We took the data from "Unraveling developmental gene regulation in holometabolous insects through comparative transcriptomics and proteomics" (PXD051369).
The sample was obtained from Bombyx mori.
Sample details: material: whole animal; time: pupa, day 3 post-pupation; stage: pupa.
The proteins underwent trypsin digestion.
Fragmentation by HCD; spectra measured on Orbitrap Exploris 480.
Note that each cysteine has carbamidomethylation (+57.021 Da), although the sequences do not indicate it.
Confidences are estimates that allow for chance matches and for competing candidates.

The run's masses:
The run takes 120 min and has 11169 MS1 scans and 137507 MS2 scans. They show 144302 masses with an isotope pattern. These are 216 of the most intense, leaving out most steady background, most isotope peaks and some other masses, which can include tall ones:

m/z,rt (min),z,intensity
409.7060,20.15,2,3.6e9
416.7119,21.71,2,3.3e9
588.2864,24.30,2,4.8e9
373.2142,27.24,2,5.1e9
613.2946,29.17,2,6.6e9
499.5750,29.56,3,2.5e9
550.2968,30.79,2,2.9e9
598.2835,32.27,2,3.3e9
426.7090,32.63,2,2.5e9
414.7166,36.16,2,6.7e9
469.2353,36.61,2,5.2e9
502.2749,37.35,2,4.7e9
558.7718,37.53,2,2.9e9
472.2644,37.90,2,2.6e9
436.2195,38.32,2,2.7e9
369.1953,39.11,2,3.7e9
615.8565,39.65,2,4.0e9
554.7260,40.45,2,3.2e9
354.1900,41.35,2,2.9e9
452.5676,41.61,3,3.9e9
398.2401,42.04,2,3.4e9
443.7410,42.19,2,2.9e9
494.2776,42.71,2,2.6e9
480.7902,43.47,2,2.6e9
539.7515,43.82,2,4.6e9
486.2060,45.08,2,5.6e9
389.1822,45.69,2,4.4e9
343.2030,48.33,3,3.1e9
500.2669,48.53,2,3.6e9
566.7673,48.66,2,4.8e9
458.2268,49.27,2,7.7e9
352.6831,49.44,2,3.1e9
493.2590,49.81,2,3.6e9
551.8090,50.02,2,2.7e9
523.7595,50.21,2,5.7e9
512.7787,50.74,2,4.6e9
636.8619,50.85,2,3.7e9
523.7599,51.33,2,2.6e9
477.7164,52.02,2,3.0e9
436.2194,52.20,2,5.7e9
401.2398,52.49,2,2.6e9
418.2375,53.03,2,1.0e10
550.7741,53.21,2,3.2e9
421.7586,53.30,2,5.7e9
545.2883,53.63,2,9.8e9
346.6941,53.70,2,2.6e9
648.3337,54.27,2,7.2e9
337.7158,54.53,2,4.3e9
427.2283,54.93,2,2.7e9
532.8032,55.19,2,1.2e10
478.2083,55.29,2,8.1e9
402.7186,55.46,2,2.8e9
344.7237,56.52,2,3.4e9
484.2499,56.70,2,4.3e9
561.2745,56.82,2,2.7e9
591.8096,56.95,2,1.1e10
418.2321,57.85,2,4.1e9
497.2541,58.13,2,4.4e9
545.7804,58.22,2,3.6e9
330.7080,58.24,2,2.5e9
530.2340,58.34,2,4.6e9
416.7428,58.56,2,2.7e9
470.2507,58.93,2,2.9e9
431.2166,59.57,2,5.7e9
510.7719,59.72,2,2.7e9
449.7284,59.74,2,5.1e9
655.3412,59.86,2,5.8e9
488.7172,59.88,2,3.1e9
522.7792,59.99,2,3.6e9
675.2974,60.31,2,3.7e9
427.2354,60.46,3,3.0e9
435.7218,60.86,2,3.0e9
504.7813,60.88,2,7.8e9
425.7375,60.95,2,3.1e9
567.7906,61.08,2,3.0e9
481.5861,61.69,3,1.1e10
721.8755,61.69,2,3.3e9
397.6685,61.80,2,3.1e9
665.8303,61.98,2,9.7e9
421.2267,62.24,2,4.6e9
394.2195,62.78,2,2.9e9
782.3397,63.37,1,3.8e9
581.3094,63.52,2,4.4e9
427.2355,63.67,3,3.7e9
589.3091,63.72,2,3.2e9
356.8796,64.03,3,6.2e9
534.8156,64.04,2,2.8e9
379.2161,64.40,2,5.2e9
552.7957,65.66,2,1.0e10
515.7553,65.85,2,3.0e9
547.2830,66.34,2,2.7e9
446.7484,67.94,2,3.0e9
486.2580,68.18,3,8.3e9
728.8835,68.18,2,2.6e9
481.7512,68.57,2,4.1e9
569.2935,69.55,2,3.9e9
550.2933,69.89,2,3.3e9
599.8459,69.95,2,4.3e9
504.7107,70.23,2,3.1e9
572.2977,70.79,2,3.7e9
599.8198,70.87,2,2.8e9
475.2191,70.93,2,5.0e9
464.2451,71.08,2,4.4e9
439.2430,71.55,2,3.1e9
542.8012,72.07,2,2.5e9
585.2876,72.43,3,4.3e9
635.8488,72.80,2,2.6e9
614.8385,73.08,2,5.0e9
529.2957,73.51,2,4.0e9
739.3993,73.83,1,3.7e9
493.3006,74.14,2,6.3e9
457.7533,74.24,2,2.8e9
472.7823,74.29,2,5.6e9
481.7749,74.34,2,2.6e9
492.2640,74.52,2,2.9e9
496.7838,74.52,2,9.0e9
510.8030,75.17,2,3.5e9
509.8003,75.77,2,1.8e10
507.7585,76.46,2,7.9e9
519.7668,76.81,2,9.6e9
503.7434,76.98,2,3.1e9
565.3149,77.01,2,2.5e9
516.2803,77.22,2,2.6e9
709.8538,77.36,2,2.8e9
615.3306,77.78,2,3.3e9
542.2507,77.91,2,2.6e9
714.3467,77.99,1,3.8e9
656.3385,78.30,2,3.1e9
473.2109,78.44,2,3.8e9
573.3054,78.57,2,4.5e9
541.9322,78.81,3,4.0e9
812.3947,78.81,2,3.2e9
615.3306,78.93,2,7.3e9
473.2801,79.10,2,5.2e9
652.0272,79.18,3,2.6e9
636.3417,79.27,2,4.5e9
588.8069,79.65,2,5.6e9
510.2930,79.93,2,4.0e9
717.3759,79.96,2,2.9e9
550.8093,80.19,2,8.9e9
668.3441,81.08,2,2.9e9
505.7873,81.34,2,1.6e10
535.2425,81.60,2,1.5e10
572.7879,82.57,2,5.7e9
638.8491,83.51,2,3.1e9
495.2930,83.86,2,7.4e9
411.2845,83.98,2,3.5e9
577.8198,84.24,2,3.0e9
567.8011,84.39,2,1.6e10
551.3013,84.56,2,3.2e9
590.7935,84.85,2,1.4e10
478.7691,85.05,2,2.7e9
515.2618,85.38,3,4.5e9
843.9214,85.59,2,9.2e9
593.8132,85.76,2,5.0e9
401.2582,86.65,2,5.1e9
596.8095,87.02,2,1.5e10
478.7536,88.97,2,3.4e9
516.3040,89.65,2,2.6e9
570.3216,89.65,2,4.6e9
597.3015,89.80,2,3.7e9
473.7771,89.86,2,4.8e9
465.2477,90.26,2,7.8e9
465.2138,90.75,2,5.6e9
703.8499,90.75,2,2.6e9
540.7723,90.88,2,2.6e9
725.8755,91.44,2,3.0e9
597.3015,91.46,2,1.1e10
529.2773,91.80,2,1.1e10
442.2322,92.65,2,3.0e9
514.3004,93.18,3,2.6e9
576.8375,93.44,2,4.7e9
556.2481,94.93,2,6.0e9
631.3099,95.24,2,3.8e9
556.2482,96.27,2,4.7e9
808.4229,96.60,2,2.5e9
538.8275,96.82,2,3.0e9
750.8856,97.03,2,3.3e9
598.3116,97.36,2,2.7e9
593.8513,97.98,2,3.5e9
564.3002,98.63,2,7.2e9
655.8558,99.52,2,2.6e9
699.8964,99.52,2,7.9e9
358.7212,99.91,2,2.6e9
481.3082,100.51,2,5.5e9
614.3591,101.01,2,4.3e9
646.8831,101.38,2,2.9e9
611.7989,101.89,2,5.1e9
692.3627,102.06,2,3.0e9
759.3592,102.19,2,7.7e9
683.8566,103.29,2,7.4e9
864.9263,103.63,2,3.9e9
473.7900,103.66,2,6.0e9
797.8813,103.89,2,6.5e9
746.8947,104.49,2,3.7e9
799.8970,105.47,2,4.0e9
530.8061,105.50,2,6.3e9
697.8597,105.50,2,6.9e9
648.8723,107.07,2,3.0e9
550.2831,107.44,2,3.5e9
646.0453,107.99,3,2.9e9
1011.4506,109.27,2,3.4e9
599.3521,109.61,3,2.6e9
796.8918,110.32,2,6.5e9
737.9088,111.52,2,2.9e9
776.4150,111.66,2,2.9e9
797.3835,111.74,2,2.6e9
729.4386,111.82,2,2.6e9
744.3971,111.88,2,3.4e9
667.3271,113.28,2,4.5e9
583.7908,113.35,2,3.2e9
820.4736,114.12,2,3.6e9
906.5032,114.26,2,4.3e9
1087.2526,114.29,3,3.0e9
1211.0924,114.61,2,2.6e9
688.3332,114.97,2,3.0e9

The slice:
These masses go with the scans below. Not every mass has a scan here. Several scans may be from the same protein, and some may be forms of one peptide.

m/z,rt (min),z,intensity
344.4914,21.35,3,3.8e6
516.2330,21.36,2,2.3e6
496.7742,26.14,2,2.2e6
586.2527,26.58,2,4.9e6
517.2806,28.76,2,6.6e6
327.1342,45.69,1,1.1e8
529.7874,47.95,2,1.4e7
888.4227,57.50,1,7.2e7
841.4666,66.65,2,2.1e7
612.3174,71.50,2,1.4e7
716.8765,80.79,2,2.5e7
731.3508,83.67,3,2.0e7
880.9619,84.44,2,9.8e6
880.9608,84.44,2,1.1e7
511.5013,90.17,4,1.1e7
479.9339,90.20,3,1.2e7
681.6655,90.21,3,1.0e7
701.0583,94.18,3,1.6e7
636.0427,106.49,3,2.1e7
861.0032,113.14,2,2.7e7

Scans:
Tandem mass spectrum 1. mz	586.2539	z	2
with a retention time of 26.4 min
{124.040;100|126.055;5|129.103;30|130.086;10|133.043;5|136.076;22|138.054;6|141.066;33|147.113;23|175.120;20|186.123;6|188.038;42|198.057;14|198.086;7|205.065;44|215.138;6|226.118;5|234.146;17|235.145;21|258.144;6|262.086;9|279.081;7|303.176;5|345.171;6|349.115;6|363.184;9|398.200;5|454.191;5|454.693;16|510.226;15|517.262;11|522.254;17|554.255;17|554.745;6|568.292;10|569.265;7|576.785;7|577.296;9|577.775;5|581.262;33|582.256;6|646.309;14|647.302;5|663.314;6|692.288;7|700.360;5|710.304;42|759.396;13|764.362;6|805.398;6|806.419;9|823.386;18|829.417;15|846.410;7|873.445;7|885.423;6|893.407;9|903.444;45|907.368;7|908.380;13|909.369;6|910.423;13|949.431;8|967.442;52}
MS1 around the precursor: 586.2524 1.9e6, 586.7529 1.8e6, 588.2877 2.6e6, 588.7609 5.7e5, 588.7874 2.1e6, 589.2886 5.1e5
Peptide candidates:
1. GM[Oxidation]GSLEAM[Oxidation]ESK: 0.99
Source protein: Inosine-5'-monophosphate dehydrogenase (A0A8R1WKZ1)
Identified fragments: y_1-H2O at 129.103, y_1-NH3 at 130.086, b_2-CH4SO at 141.066, y_1 at 147.113, b_3-CH4SO at 198.086, b_2 at 205.065, y_2 at 234.146, GSL internal at 258.144, b_3 at 262.086, b_4 at 349.115, y_3 at 363.184, y_4 at 510.226, y_5-CH4SO at 517.262, prec-CH4SO(2+) at 554.255, y_5 at 581.262, y_6-CH4SO at 646.309, y_6-H2O at 692.288, y_6 at 710.304, y_7 at 823.386, y_9-CH4SO at 903.444, y_8 at 910.423, y_9-H2O at 949.431, y_9 at 967.442

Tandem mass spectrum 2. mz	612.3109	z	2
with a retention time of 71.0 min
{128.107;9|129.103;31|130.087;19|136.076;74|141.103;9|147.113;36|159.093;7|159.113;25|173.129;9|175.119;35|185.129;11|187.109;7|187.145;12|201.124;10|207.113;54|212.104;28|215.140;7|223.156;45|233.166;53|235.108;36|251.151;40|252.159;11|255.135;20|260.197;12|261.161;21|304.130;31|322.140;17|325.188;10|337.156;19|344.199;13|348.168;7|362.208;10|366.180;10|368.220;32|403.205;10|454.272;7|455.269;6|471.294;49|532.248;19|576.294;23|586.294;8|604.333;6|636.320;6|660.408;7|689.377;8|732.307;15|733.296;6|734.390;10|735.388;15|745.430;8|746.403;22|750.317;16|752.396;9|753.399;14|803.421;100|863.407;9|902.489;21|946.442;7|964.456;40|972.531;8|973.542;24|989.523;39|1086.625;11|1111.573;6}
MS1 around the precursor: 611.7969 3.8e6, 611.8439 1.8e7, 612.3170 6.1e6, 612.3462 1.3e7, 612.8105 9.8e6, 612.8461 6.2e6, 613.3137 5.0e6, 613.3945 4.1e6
Peptide candidates:
1. AYSVGGLGCIAR: 0.90
Source protein: Actin-related protein 2/3 complex subunit 5 (A0A8R1WJC0)
Identified fragments: Imm-Y at 136.076, y_1 at 175.119, a_2 at 207.113, b_2 at 235.108, b_3-H2O at 304.130, b_3 at 322.140, y_5 at 576.294, y_6 at 689.377, y_7 at 746.403, y_8 at 803.421, y_9 at 902.489, y_10 at 989.523

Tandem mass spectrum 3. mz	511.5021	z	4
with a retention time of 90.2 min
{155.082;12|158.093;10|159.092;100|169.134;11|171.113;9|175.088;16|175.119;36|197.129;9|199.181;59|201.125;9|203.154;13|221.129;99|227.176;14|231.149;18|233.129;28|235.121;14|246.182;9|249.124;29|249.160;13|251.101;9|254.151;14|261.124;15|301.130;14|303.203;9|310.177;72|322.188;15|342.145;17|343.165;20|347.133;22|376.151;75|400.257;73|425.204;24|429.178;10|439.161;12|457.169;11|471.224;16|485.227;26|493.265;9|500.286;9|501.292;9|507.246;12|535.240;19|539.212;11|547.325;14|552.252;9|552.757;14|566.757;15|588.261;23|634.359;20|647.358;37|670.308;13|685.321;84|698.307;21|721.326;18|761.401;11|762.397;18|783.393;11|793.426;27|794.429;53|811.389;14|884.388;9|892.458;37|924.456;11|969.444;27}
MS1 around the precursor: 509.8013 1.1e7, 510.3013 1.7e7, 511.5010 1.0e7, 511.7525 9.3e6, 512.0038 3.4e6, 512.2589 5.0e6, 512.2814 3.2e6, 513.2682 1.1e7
Peptide candidates:
1. TFWPHYHYLIPYDYK: 0.99
Source protein: Acyl-CoA desaturase BmorPDSN (BmorPDSN, T1RTD5)
Identified fragments: Imm-W at 159.092, a_2 at 221.129, b_2 at 249.124, y_2 at 310.177, y_5(2+) at 343.165, PYD internal at 376.151, y_3 at 425.204, b_7(2+) at 485.227, prec-NH3(4+) at 507.246, PHYH internal at 535.240, PYDY internal at 539.212, b_8(2+) at 566.757, y_4 at 588.261, y_5 at 685.321, PHYHY internal at 698.307, PHYHYL internal at 811.389, b_7 at 969.444

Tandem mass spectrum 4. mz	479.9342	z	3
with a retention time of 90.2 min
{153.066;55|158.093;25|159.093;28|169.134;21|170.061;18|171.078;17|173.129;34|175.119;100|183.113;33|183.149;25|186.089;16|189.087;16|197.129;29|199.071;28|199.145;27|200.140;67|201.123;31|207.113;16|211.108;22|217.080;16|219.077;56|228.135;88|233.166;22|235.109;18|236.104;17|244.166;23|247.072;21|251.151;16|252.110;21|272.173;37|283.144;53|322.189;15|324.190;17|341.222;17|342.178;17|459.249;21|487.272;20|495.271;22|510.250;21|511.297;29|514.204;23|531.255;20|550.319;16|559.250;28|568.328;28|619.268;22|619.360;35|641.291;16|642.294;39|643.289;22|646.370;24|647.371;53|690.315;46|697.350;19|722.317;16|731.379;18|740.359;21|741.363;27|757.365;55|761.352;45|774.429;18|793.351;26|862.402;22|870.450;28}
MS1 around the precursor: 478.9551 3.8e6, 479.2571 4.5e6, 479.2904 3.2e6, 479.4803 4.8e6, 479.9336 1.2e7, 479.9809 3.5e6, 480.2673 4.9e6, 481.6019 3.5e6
Peptide candidates:
1. INLNLIFDHNPK: 0.99
Source protein: Elongator complex protein 1 (Elp1, D9N4J5)
Identified fragments: a_2 at 200.140, b_2-NH3 at 211.108, b_2 at 228.135, y_2 at 244.166, b_3-NH3 at 324.190, b_3 at 341.222, y_4 at 495.271, y_6 at 757.365, y_7 at 870.450

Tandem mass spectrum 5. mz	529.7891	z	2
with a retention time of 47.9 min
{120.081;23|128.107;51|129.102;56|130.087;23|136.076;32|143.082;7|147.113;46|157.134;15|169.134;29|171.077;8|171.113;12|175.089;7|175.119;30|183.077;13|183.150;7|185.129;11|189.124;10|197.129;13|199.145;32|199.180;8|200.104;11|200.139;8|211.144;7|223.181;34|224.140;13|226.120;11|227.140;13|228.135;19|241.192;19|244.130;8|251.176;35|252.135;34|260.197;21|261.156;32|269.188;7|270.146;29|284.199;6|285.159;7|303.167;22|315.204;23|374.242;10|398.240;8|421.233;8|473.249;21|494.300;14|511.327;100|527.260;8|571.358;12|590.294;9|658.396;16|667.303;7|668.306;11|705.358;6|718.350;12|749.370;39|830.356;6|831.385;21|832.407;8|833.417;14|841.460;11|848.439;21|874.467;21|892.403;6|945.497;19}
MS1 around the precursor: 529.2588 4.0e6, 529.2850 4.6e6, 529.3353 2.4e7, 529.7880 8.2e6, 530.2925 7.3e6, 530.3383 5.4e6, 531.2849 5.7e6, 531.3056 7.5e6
Peptide candidates:
1. IPVSSDEALK: 0.99
Source protein: Elongator complex protein 1 (Elp1, D9N4J5)
Identified fragments: y_1-H2O at 129.102, y_1-NH3 at 130.087, y_1 at 147.113, a_2 at 183.150, b_2 at 211.144, y_2 at 260.197, y_9(2+) at 473.249, y_7 at 749.370, y_8 at 848.439, y_9 at 945.497

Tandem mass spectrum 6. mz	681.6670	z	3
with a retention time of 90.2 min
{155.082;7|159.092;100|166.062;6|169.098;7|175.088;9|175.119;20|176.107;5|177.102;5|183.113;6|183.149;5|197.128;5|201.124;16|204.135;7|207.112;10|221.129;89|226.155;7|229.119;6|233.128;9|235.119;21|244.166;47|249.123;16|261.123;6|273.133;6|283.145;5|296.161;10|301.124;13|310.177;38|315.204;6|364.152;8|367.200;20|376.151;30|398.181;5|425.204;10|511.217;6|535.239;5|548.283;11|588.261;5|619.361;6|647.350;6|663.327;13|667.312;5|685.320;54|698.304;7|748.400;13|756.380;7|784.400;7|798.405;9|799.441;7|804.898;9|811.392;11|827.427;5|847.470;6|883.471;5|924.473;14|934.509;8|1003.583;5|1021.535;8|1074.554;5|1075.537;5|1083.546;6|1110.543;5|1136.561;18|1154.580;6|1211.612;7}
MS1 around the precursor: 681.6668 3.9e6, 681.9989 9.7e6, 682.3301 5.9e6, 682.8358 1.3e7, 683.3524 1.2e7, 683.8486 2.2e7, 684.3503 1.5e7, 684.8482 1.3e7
The same neutral mass as scan 3, at another charge and at about the same time. Shared peaks include scan 3's b_2, y_2, y_3 and y_5.
Peptide candidates:
1. TFWPHYHYLIPYDYK: 0.99
Source protein: Acyl-CoA desaturase BmorPDSN (BmorPDSN, T1RTD5)
Identified fragments: Imm-W at 159.092, a_2 at 221.129, PY-CO internal at 233.128, PH internal at 235.119, b_2 at 249.123, PY internal at 261.123, y_2 at 310.177, PYD internal at 376.151, PHY internal at 398.181, y_3 at 425.204, PHYH internal at 535.239, y_5-H2O at 667.312, y_5 at 685.320, PHYHY internal at 698.304, y_6 at 798.405, y_12(2+) at 804.898, PHYHYL internal at 811.392, y_8 at 1074.554, y_9 at 1211.612

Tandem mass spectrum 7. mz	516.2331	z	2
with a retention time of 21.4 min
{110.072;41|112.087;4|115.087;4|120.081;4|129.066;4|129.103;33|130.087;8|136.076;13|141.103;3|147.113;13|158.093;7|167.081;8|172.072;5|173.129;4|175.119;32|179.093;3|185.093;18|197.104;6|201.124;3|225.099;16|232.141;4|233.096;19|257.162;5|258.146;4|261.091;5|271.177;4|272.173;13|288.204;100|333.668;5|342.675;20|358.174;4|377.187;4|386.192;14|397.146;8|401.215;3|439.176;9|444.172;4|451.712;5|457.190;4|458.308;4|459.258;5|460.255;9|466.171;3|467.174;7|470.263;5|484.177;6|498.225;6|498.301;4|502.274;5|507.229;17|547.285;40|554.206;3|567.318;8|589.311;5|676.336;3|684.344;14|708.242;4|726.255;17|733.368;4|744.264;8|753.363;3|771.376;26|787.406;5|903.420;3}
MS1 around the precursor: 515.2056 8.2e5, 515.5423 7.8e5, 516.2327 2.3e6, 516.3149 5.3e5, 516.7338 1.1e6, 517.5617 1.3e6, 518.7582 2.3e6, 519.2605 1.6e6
Peptide candidates:
1. EMSHSGDLR: 0.99
Source protein: Inosine-5'-monophosphate dehydrogenase (A0A8R1WKZ1)
Identified fragments: Imm-H at 110.072, Imm-R-NH3 at 112.087, y_1-NH3 at 158.093, y_1 at 175.119, SH-CO internal at 197.104, SH internal at 225.099, a_2 at 233.096, b_2 at 261.091, y_2-NH3 at 271.177, y_2 at 288.204, y_6-H2O(2+) at 333.668, y_6(2+) at 342.675, y_7-H2O(2+) at 377.187, y_7(2+) at 386.192, HSGD internal at 397.146, y_8(2+) at 451.712, y_4 at 460.255, b_4-H2O at 467.174, prec-H2O(2+) at 507.229, y_5 at 547.285, b_5-H2O at 554.206, y_6 at 684.344, b_7-H2O at 726.255, b_7 at 744.264, y_7-H2O at 753.363, y_7 at 771.376

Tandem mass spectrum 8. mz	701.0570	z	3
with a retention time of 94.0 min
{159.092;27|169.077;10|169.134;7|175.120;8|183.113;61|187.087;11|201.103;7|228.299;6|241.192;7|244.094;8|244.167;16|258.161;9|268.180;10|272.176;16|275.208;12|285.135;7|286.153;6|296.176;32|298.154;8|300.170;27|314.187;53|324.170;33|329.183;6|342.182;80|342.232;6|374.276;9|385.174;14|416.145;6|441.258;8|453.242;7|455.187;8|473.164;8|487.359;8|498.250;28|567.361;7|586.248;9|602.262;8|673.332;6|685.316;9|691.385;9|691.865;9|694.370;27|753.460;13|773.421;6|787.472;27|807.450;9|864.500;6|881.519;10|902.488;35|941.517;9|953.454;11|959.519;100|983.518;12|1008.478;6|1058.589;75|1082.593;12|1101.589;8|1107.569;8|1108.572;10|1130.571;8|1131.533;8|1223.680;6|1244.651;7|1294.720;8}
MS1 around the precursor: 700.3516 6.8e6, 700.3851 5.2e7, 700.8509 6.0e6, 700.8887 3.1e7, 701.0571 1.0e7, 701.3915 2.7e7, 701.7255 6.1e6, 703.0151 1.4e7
Peptide candidates:
1. HFNVPVIADGGIQSVGHIIK: 0.90
Source protein: Inosine-5'-monophosphate dehydrogenase (A0A8R1WKZ1)
Identified fragments: b_2 at 285.135, b_5(2+) at 298.154, y_8(2+) at 441.258, b_4 at 498.250, y_5 at 567.361, b_6 at 694.370, y_7 at 753.460, b_7 at 807.450, y_8-NH3 at 864.500, y_8 at 881.519, b_11 at 1107.569, b_11 isotope at 1108.572, y_12 at 1223.680, y_13 at 1294.720

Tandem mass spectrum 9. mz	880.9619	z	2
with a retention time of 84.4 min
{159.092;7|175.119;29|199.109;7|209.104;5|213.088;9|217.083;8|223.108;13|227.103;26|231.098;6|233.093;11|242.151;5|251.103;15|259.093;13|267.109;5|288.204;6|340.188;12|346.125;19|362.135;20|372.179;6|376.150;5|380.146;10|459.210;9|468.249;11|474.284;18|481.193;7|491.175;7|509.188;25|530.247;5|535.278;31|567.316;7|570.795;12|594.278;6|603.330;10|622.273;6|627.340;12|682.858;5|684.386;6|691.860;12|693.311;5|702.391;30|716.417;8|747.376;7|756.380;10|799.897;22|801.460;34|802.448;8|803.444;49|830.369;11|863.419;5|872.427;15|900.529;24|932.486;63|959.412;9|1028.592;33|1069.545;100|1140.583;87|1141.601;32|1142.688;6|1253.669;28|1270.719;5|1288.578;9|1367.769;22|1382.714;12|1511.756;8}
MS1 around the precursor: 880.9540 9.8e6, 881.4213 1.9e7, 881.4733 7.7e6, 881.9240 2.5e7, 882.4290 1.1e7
Peptide candidates:
1. ETYPEIQVVGGNVVTR: 0.99
Source protein: Inosine-5'-monophosphate dehydrogenase (A0A8R1WKZ1)
Identified fragments: y_1 at 175.119, b_2-H2O at 213.088, b_2 at 231.098, PEI internal at 340.188, b_3-H2O at 376.150, PEIQ internal at 468.249, PEIQV internal at 567.316, y_13(2+) at 684.386, y_7 at 702.391, y_8 at 801.460, y_9 at 900.529, y_10 at 1028.592, y_12 at 1270.719, y_13 at 1367.769

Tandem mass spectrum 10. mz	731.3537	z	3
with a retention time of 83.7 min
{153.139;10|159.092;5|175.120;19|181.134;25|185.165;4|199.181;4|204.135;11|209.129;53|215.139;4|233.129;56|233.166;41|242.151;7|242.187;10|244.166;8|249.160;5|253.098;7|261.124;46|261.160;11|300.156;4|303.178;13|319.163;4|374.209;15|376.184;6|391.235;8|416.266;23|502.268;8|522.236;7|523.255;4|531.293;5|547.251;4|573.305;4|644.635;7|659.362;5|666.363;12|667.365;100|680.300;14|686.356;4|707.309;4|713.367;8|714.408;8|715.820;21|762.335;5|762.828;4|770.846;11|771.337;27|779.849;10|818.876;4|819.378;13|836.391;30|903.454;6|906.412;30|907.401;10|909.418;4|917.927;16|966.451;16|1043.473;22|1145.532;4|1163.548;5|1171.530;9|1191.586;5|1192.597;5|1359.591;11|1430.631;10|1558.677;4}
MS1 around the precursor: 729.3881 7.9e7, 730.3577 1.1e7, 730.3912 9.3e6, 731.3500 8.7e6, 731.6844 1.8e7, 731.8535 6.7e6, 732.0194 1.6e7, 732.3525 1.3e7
Peptide candidates:
1. FLPYLQAGMQHSCQDLGAR: 0.99
Source protein: Inosine-5'-monophosphate dehydrogenase (A0A8R1WKZ1)
Identified fragments: y_1 at 175.120, PY-CO internal at 233.129, a_2 at 233.166, LQ internal at 242.151, PY internal at 261.124, b_2 at 261.160, y_3 at 303.178, LPY internal at 374.209, y_4 at 416.266, PYLQ internal at 502.268, y_9(2+) at 522.236, y_5 at 531.293, PYLQA internal at 573.305, y_17(3+) at 644.635, y_12(2+) at 680.300, y_13-NH3(2+) at 707.309, y_13(2+) at 715.820, y_14-H2O(2+) at 770.846, y_14-NH3(2+) at 771.337, y_14(2+) at 779.849, y_7 at 819.378, y_15(2+) at 836.391, y_8 at 906.412, y_16(2+) at 917.927, y_17(2+) at 966.451, y_9 at 1043.473, y_10 at 1171.530, y_12 at 1359.591, y_13 at 1430.631, y_14 at 1558.677

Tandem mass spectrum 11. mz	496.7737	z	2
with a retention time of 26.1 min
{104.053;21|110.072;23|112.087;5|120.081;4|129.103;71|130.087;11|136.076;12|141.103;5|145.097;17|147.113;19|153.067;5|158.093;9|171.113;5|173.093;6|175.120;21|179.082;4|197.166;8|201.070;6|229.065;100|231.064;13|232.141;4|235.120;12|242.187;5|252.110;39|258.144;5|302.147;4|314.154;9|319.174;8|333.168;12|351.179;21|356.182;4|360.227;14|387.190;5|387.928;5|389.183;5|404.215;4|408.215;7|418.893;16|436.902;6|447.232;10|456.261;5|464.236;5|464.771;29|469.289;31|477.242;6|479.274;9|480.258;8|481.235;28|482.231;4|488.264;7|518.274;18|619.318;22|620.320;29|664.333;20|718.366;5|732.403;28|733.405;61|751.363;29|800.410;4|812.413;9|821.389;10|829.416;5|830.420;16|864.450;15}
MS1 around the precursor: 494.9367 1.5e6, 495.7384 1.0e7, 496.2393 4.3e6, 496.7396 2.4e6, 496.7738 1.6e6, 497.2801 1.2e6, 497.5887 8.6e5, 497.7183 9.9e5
Peptide candidates:
1. KLSPYQEK: 0.90
Source protein: Acyl-CoA desaturase BmorPDSN (BmorPDSN, T1RTD5)
Identified fragments: y_1-H2O at 129.103, y_1-NH3 at 130.087, Imm-Y at 136.076, y_1 at 147.113, b_2 at 242.187, y_2-H2O at 258.144, y_3-NH3 at 387.190, y_3 at 404.215, prec-NH3(2+) at 488.264, y_5 at 664.333, y_6 at 751.363, b_7-NH3 at 829.416, y_7 at 864.450

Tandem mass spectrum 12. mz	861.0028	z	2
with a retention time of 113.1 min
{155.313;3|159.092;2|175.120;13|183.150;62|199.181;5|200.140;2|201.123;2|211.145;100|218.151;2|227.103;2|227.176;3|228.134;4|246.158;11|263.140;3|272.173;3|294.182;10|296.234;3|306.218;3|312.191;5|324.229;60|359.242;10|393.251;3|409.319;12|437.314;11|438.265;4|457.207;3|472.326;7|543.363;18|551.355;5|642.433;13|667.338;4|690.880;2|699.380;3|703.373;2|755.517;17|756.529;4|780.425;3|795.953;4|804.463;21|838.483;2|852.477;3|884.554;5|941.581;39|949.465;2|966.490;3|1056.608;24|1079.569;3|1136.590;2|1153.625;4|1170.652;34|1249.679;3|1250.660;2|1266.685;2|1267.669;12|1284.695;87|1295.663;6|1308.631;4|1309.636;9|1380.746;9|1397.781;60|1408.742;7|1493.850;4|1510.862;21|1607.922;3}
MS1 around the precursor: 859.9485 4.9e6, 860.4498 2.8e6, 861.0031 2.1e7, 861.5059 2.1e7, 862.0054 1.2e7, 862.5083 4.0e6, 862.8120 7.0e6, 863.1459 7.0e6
Peptide candidates:
1. LPIINNDGELVALIAR: 0.99
Source protein: Inosine-5'-monophosphate dehydrogenase (A0A8R1WKZ1)
Identified fragments: y_1 at 175.120, a_2 at 183.150, II-CO internal at 199.181, IN-CO internal at 200.140, b_2 at 211.145, II internal at 227.176, IN internal at 228.134, y_2 at 246.158, a_3 at 296.234, b_3-H2O at 306.218, b_3 at 324.229, y_3 at 359.242, a_4 at 409.319, b_4 at 437.314, INND internal at 457.207, y_4 at 472.326, y_5 at 543.363, b_5 at 551.355, y_6 at 642.433, y_13-NH3(2+) at 690.880, y_7 at 755.517, b_7 at 780.425, y_15-NH3(2+) at 795.953, y_15(2+) at 804.463, y_8 at 884.554, y_9 at 941.581, b_9-NH3 at 949.465, b_9 at 966.490, y_10 at 1056.608, b_10 at 1079.569, y_11-NH3 at 1153.625, y_11 at 1170.652, b_12 at 1249.679, y_12-H2O at 1266.685, y_12-NH3 at 1267.669, y_12 at 1284.695, y_13-NH3 at 1380.746, y_13 at 1397.781, y_14-NH3 at 1493.850, y_14 at 1510.862, y_15 at 1607.922

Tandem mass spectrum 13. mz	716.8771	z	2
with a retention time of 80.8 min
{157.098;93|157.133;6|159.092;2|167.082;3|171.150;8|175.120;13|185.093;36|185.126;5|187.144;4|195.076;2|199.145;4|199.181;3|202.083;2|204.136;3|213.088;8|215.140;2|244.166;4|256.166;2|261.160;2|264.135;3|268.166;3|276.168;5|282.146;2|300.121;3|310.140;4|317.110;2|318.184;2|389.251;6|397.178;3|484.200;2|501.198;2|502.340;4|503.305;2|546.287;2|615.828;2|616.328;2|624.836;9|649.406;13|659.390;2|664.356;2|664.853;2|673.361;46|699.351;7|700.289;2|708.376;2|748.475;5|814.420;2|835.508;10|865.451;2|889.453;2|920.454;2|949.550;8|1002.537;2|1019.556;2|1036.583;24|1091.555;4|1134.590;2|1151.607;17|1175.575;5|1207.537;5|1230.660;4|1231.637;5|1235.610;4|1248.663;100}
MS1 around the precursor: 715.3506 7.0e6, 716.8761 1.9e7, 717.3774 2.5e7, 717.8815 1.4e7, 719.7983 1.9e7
Peptide candidates:
1. SPPDSNSVFIITR: 0.99
Source protein: Acyl-CoA desaturase BmorPDSN (BmorPDSN, T1RTD5)
Identified fragments: a_2 at 157.098, b_2-H2O at 167.082, y_1 at 175.120, b_2 at 185.093, IT-CO internal at 187.144, SN internal at 202.083, PD internal at 213.088, IT internal at 215.140, FI internal at 261.160, b_3-H2O at 264.135, y_2 at 276.168, b_3 at 282.146, PDS internal at 300.121, PPD internal at 310.140, DSN internal at 317.110, y_3 at 389.251, b_5 at 484.200, PDSNS internal at 501.198, y_4 at 502.340, y_11-H2O(2+) at 615.828, y_11-H2O(2+) isotope at 616.328, y_11(2+) at 624.836, y_5 at 649.406, y_12-H2O(2+) at 664.356, y_12-NH3(2+) at 664.853, y_12(2+) at 673.361, y_6 at 748.475, y_7 at 835.508, y_8 at 949.550, y_9-NH3 at 1019.556, y_9 at 1036.583, y_10-NH3 at 1134.590, y_10 at 1151.607, y_11-H2O at 1230.660, y_11-NH3 at 1231.637, y_11 at 1248.663

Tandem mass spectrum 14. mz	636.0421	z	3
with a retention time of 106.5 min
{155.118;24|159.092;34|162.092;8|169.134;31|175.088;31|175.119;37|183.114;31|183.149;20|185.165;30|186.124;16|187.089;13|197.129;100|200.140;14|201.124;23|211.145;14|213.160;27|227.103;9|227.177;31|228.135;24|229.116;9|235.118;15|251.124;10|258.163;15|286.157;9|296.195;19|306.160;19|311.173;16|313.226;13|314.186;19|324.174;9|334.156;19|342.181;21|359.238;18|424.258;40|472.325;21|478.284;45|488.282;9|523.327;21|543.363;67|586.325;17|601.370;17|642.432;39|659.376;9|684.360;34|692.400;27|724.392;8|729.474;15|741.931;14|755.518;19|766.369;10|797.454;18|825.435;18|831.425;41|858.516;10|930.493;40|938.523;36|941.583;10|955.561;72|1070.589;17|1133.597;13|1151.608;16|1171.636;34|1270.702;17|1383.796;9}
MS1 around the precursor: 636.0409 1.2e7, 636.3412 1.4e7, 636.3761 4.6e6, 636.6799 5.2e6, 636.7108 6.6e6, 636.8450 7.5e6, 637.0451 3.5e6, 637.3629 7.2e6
Against scan 12, this peptide measures about 185.11 Da heavier. Recurring here: scan 12's y_1, y_3, y_4, y_5, y_6, y_7 and y_9. Shifted by that mass: scan 12's b_9 to 1151.608 (b_11 here).
Peptide candidates:
1. GKLPIINNDGELVALIAR: 0.90
Source protein: Inosine-5'-monophosphate dehydrogenase (A0A8R1WKZ1)
Identified fragments: y_1 at 175.119, b_2 at 186.124, y_3 at 359.238, y_4 at 472.325, y_5 at 543.363, y_6 at 642.432, y_7 at 755.518, y_9 at 941.583, b_11-H2O at 1133.597, b_11 at 1151.608

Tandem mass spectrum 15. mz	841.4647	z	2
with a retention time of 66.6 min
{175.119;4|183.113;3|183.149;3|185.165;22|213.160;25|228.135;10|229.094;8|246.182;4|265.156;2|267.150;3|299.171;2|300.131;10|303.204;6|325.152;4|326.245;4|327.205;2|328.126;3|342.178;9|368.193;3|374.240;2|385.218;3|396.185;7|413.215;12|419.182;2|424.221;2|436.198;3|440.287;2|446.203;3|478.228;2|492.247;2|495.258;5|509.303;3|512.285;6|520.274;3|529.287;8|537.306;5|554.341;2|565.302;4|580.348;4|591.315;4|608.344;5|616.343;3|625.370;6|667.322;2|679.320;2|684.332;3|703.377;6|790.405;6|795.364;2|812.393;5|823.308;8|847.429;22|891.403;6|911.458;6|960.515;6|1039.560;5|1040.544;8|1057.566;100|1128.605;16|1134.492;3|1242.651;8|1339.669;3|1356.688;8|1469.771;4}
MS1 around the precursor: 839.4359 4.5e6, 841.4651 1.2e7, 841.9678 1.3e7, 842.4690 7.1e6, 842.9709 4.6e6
Peptide candidates:
1. LVLNNAPLGSSNQQVK: 0.99
Source protein: Actin-related protein 2/3 complex subunit 5 (A0A8R1WJC0)
Identified fragments: a_2 at 185.165, b_2 at 213.160, LN internal at 228.135, NN internal at 229.094, y_2 at 246.182, NNA internal at 300.131, b_3 at 326.245, VLN internal at 327.205, LNN internal at 342.178, y_3 at 374.240, LNNA internal at 413.215, y_8(2+) at 424.221, b_4 at 440.287, y_10(2+) at 529.287, b_5-NH3 at 537.306, b_6-NH3 at 608.344, y_5 at 616.343, b_6 at 625.370, y_6 at 703.377, y_7 at 790.405, y_8 at 847.429, y_9 at 960.515, y_10-H2O at 1039.560, y_10-NH3 at 1040.544, y_10 at 1057.566, y_11 at 1128.605, y_12 at 1242.651, y_13-NH3 at 1339.669, y_13 at 1356.688, y_14 at 1469.771

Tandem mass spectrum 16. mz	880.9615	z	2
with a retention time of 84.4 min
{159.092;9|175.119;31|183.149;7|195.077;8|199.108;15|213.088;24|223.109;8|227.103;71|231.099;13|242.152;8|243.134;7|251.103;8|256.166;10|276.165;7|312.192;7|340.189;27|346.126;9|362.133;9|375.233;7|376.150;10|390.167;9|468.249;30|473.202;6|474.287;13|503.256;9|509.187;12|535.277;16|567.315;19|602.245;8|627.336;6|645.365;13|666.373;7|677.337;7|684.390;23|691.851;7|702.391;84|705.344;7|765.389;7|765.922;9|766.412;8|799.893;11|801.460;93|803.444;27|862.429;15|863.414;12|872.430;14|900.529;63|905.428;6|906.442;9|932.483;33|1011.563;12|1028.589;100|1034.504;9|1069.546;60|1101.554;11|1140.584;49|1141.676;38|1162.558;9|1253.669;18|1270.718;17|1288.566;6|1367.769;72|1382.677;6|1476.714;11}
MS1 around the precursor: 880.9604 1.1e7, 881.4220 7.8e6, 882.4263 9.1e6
The same precursor as scan 9 and at about the same time. The peaks in common include that scan's y_1, y_7, y_8, y_9, y_10, y_12, y_13 and y_13(2+).
Peptide candidates:
1. ETYPEIQVVGGNVVTR: 0.99
Source protein: Inosine-5'-monophosphate dehydrogenase (A0A8R1WKZ1)
Identified fragments: y_1 at 175.119, PE-CO internal at 199.108, b_2-H2O at 213.088, PE internal at 227.103, b_2 at 231.099, IQ internal at 242.152, EI internal at 243.134, VVG internal at 256.166, y_2 at 276.165, PEI internal at 340.189, y_3 at 375.233, b_3-H2O at 376.150, YPE internal at 390.167, PEIQ internal at 468.249, b_4-H2O at 473.202, YPEI internal at 503.256, PEIQV internal at 567.315, b_5-H2O at 602.245, y_6 at 645.365, y_13(2+) at 684.390, y_7 at 702.391, y_14(2+) at 765.922, y_8 at 801.460, y_9 at 900.529, y_10-NH3 at 1011.563, y_10 at 1028.589, y_11 at 1141.676, y_12 at 1270.718, y_13 at 1367.769

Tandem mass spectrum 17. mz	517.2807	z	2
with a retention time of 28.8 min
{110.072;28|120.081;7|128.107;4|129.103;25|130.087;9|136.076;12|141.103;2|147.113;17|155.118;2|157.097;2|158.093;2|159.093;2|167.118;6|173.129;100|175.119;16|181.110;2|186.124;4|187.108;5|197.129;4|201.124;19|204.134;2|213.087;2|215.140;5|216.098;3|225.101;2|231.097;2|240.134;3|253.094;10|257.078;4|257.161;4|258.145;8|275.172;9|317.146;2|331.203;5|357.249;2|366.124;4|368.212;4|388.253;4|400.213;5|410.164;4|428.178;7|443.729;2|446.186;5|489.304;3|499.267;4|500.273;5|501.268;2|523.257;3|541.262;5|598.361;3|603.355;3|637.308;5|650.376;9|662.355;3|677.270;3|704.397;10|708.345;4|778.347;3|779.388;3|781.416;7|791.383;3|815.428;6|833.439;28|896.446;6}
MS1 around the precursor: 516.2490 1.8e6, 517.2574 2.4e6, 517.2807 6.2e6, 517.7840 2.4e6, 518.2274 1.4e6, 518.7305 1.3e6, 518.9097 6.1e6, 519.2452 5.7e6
Peptide candidates:
1. TVETNTIQK: 0.99
Source protein: Acyl-CoA desaturase BmorPDSN (BmorPDSN, T1RTD5)
Identified fragments: y_1-H2O at 129.103, y_1-NH3 at 130.087, y_1 at 147.113, a_2 at 173.129, TI-H2O internal at 197.129, b_2 at 201.124, ET-H2O internal at 213.087, TI internal at 215.140, TN internal at 216.098, ET internal at 231.097, y_2-H2O at 257.161, y_2-NH3 at 258.145, y_2 at 275.172, TNT internal at 317.146, y_3 at 388.253, y_4 at 489.304, y_6 at 704.397, y_7-H2O at 815.428, y_7 at 833.439

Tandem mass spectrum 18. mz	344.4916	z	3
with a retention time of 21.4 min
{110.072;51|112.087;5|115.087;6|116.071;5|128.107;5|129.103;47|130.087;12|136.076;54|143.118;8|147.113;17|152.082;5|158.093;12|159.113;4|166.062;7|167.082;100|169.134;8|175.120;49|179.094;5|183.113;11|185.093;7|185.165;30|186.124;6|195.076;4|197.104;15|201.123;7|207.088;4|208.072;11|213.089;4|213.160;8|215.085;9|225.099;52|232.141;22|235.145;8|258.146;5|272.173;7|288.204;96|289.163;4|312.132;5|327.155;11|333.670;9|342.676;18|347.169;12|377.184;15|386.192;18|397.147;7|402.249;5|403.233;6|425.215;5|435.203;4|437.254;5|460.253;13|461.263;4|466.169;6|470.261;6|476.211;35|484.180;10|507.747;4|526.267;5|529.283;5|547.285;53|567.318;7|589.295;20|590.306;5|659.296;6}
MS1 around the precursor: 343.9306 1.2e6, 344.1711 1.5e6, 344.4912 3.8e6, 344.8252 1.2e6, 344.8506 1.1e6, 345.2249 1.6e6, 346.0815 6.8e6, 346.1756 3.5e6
Same neutral mass as scan 7, at another charge and at about the same time. Recurring here: that scan's y_1, y_2, y_4, y_5, y_6(2+) and y_7(2+).
Peptide candidates:
1. EMSHSGDLR: 0.99
Source protein: Inosine-5'-monophosphate dehydrogenase (A0A8R1WKZ1)
Identified fragments: Imm-H at 110.072, Imm-R-NH3 at 112.087, y_1-NH3 at 158.093, y_1 at 175.120, y_2 at 288.204, SHS internal at 312.132, y_6-H2O(2+) at 333.670, y_6(2+) at 342.676, y_7-H2O(2+) at 377.184, y_7(2+) at 386.192, HSGD internal at 397.147, y_3 at 403.233, y_4 at 460.253, y_5 at 547.285

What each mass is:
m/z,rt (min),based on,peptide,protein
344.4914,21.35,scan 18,EMSHSGDLR,Inosine-5'-monophosphate dehydrogenase (A0A8R1WKZ1)
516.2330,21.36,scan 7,EMSHSGDLR,Inosine-5'-monophosphate dehydrogenase (A0A8R1WKZ1)
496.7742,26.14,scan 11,KLSPYQEK,BmorPDSN
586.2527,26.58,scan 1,GM[Oxidation]GSLEAM[Oxidation]ESK,Inosine-5'-monophosphate dehydrogenase (A0A8R1WKZ1)
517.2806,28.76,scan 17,TVETNTIQK,BmorPDSN
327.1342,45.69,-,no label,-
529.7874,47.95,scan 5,IPVSSDEALK,Elp1
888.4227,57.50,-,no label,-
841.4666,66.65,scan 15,LVLNNAPLGSSNQQVK,Actin-related protein 2/3 complex subunit 5 (A0A8R1WJC0)
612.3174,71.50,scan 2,AYSVGGLGCIAR,Actin-related protein 2/3 complex subunit 5 (A0A8R1WJC0)
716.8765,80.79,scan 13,SPPDSNSVFIITR,BmorPDSN
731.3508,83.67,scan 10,FLPYLQAGMQHSCQDLGAR,Inosine-5'-monophosphate dehydrogenase (A0A8R1WKZ1)
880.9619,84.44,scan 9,ETYPEIQVVGGNVVTR,Inosine-5'-monophosphate dehydrogenase (A0A8R1WKZ1)
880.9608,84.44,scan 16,ETYPEIQVVGGNVVTR,Inosine-5'-monophosphate dehydrogenase (A0A8R1WKZ1)
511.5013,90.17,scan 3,TFWPHYHYLIPYDYK,BmorPDSN
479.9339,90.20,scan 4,INLNLIFDHNPK,Elp1
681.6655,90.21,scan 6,TFWPHYHYLIPYDYK,BmorPDSN
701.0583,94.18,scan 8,HFNVPVIADGGIQSVGHIIK,Inosine-5'-monophosphate dehydrogenase (A0A8R1WKZ1)
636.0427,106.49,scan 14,GKLPIINNDGELVALIAR,Inosine-5'-monophosphate dehydrogenase (A0A8R1WKZ1)
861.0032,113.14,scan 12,LPIINNDGELVALIAR,Inosine-5'-monophosphate dehydrogenase (A0A8R1WKZ1)

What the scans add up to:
- Scans 1, 7, 8, 9, 10, 12, 14, 16 and 18: 7 peptides of Inosine-5'-monophosphate dehydrogenase (A0A8R1WKZ1). These scans cover residues 201-218, 286-301, 350-369, 407-417, 454-472 and 479-487 of its 512 residues.
- Scans 2 and 15: 2 peptides of Actin-related protein 2/3 complex subunit 5 (A0A8R1WJC0). These scans cover residues 56-71 and 131-142 of its 150 residues.
- Scans 3, 6, 11, 13 and 17: 4 peptides of Acyl-CoA desaturase BmorPDSN (BmorPDSN, T1RTD5). These scans cover residues 145-152, 236-263 and 293-301 of its 335 residues.
- Scans 4 and 5: 2 peptides of Elongator complex protein 1 (Elp1, D9N4J5). These scans cover residues 702-713 and 826-835 of its 1272 residues.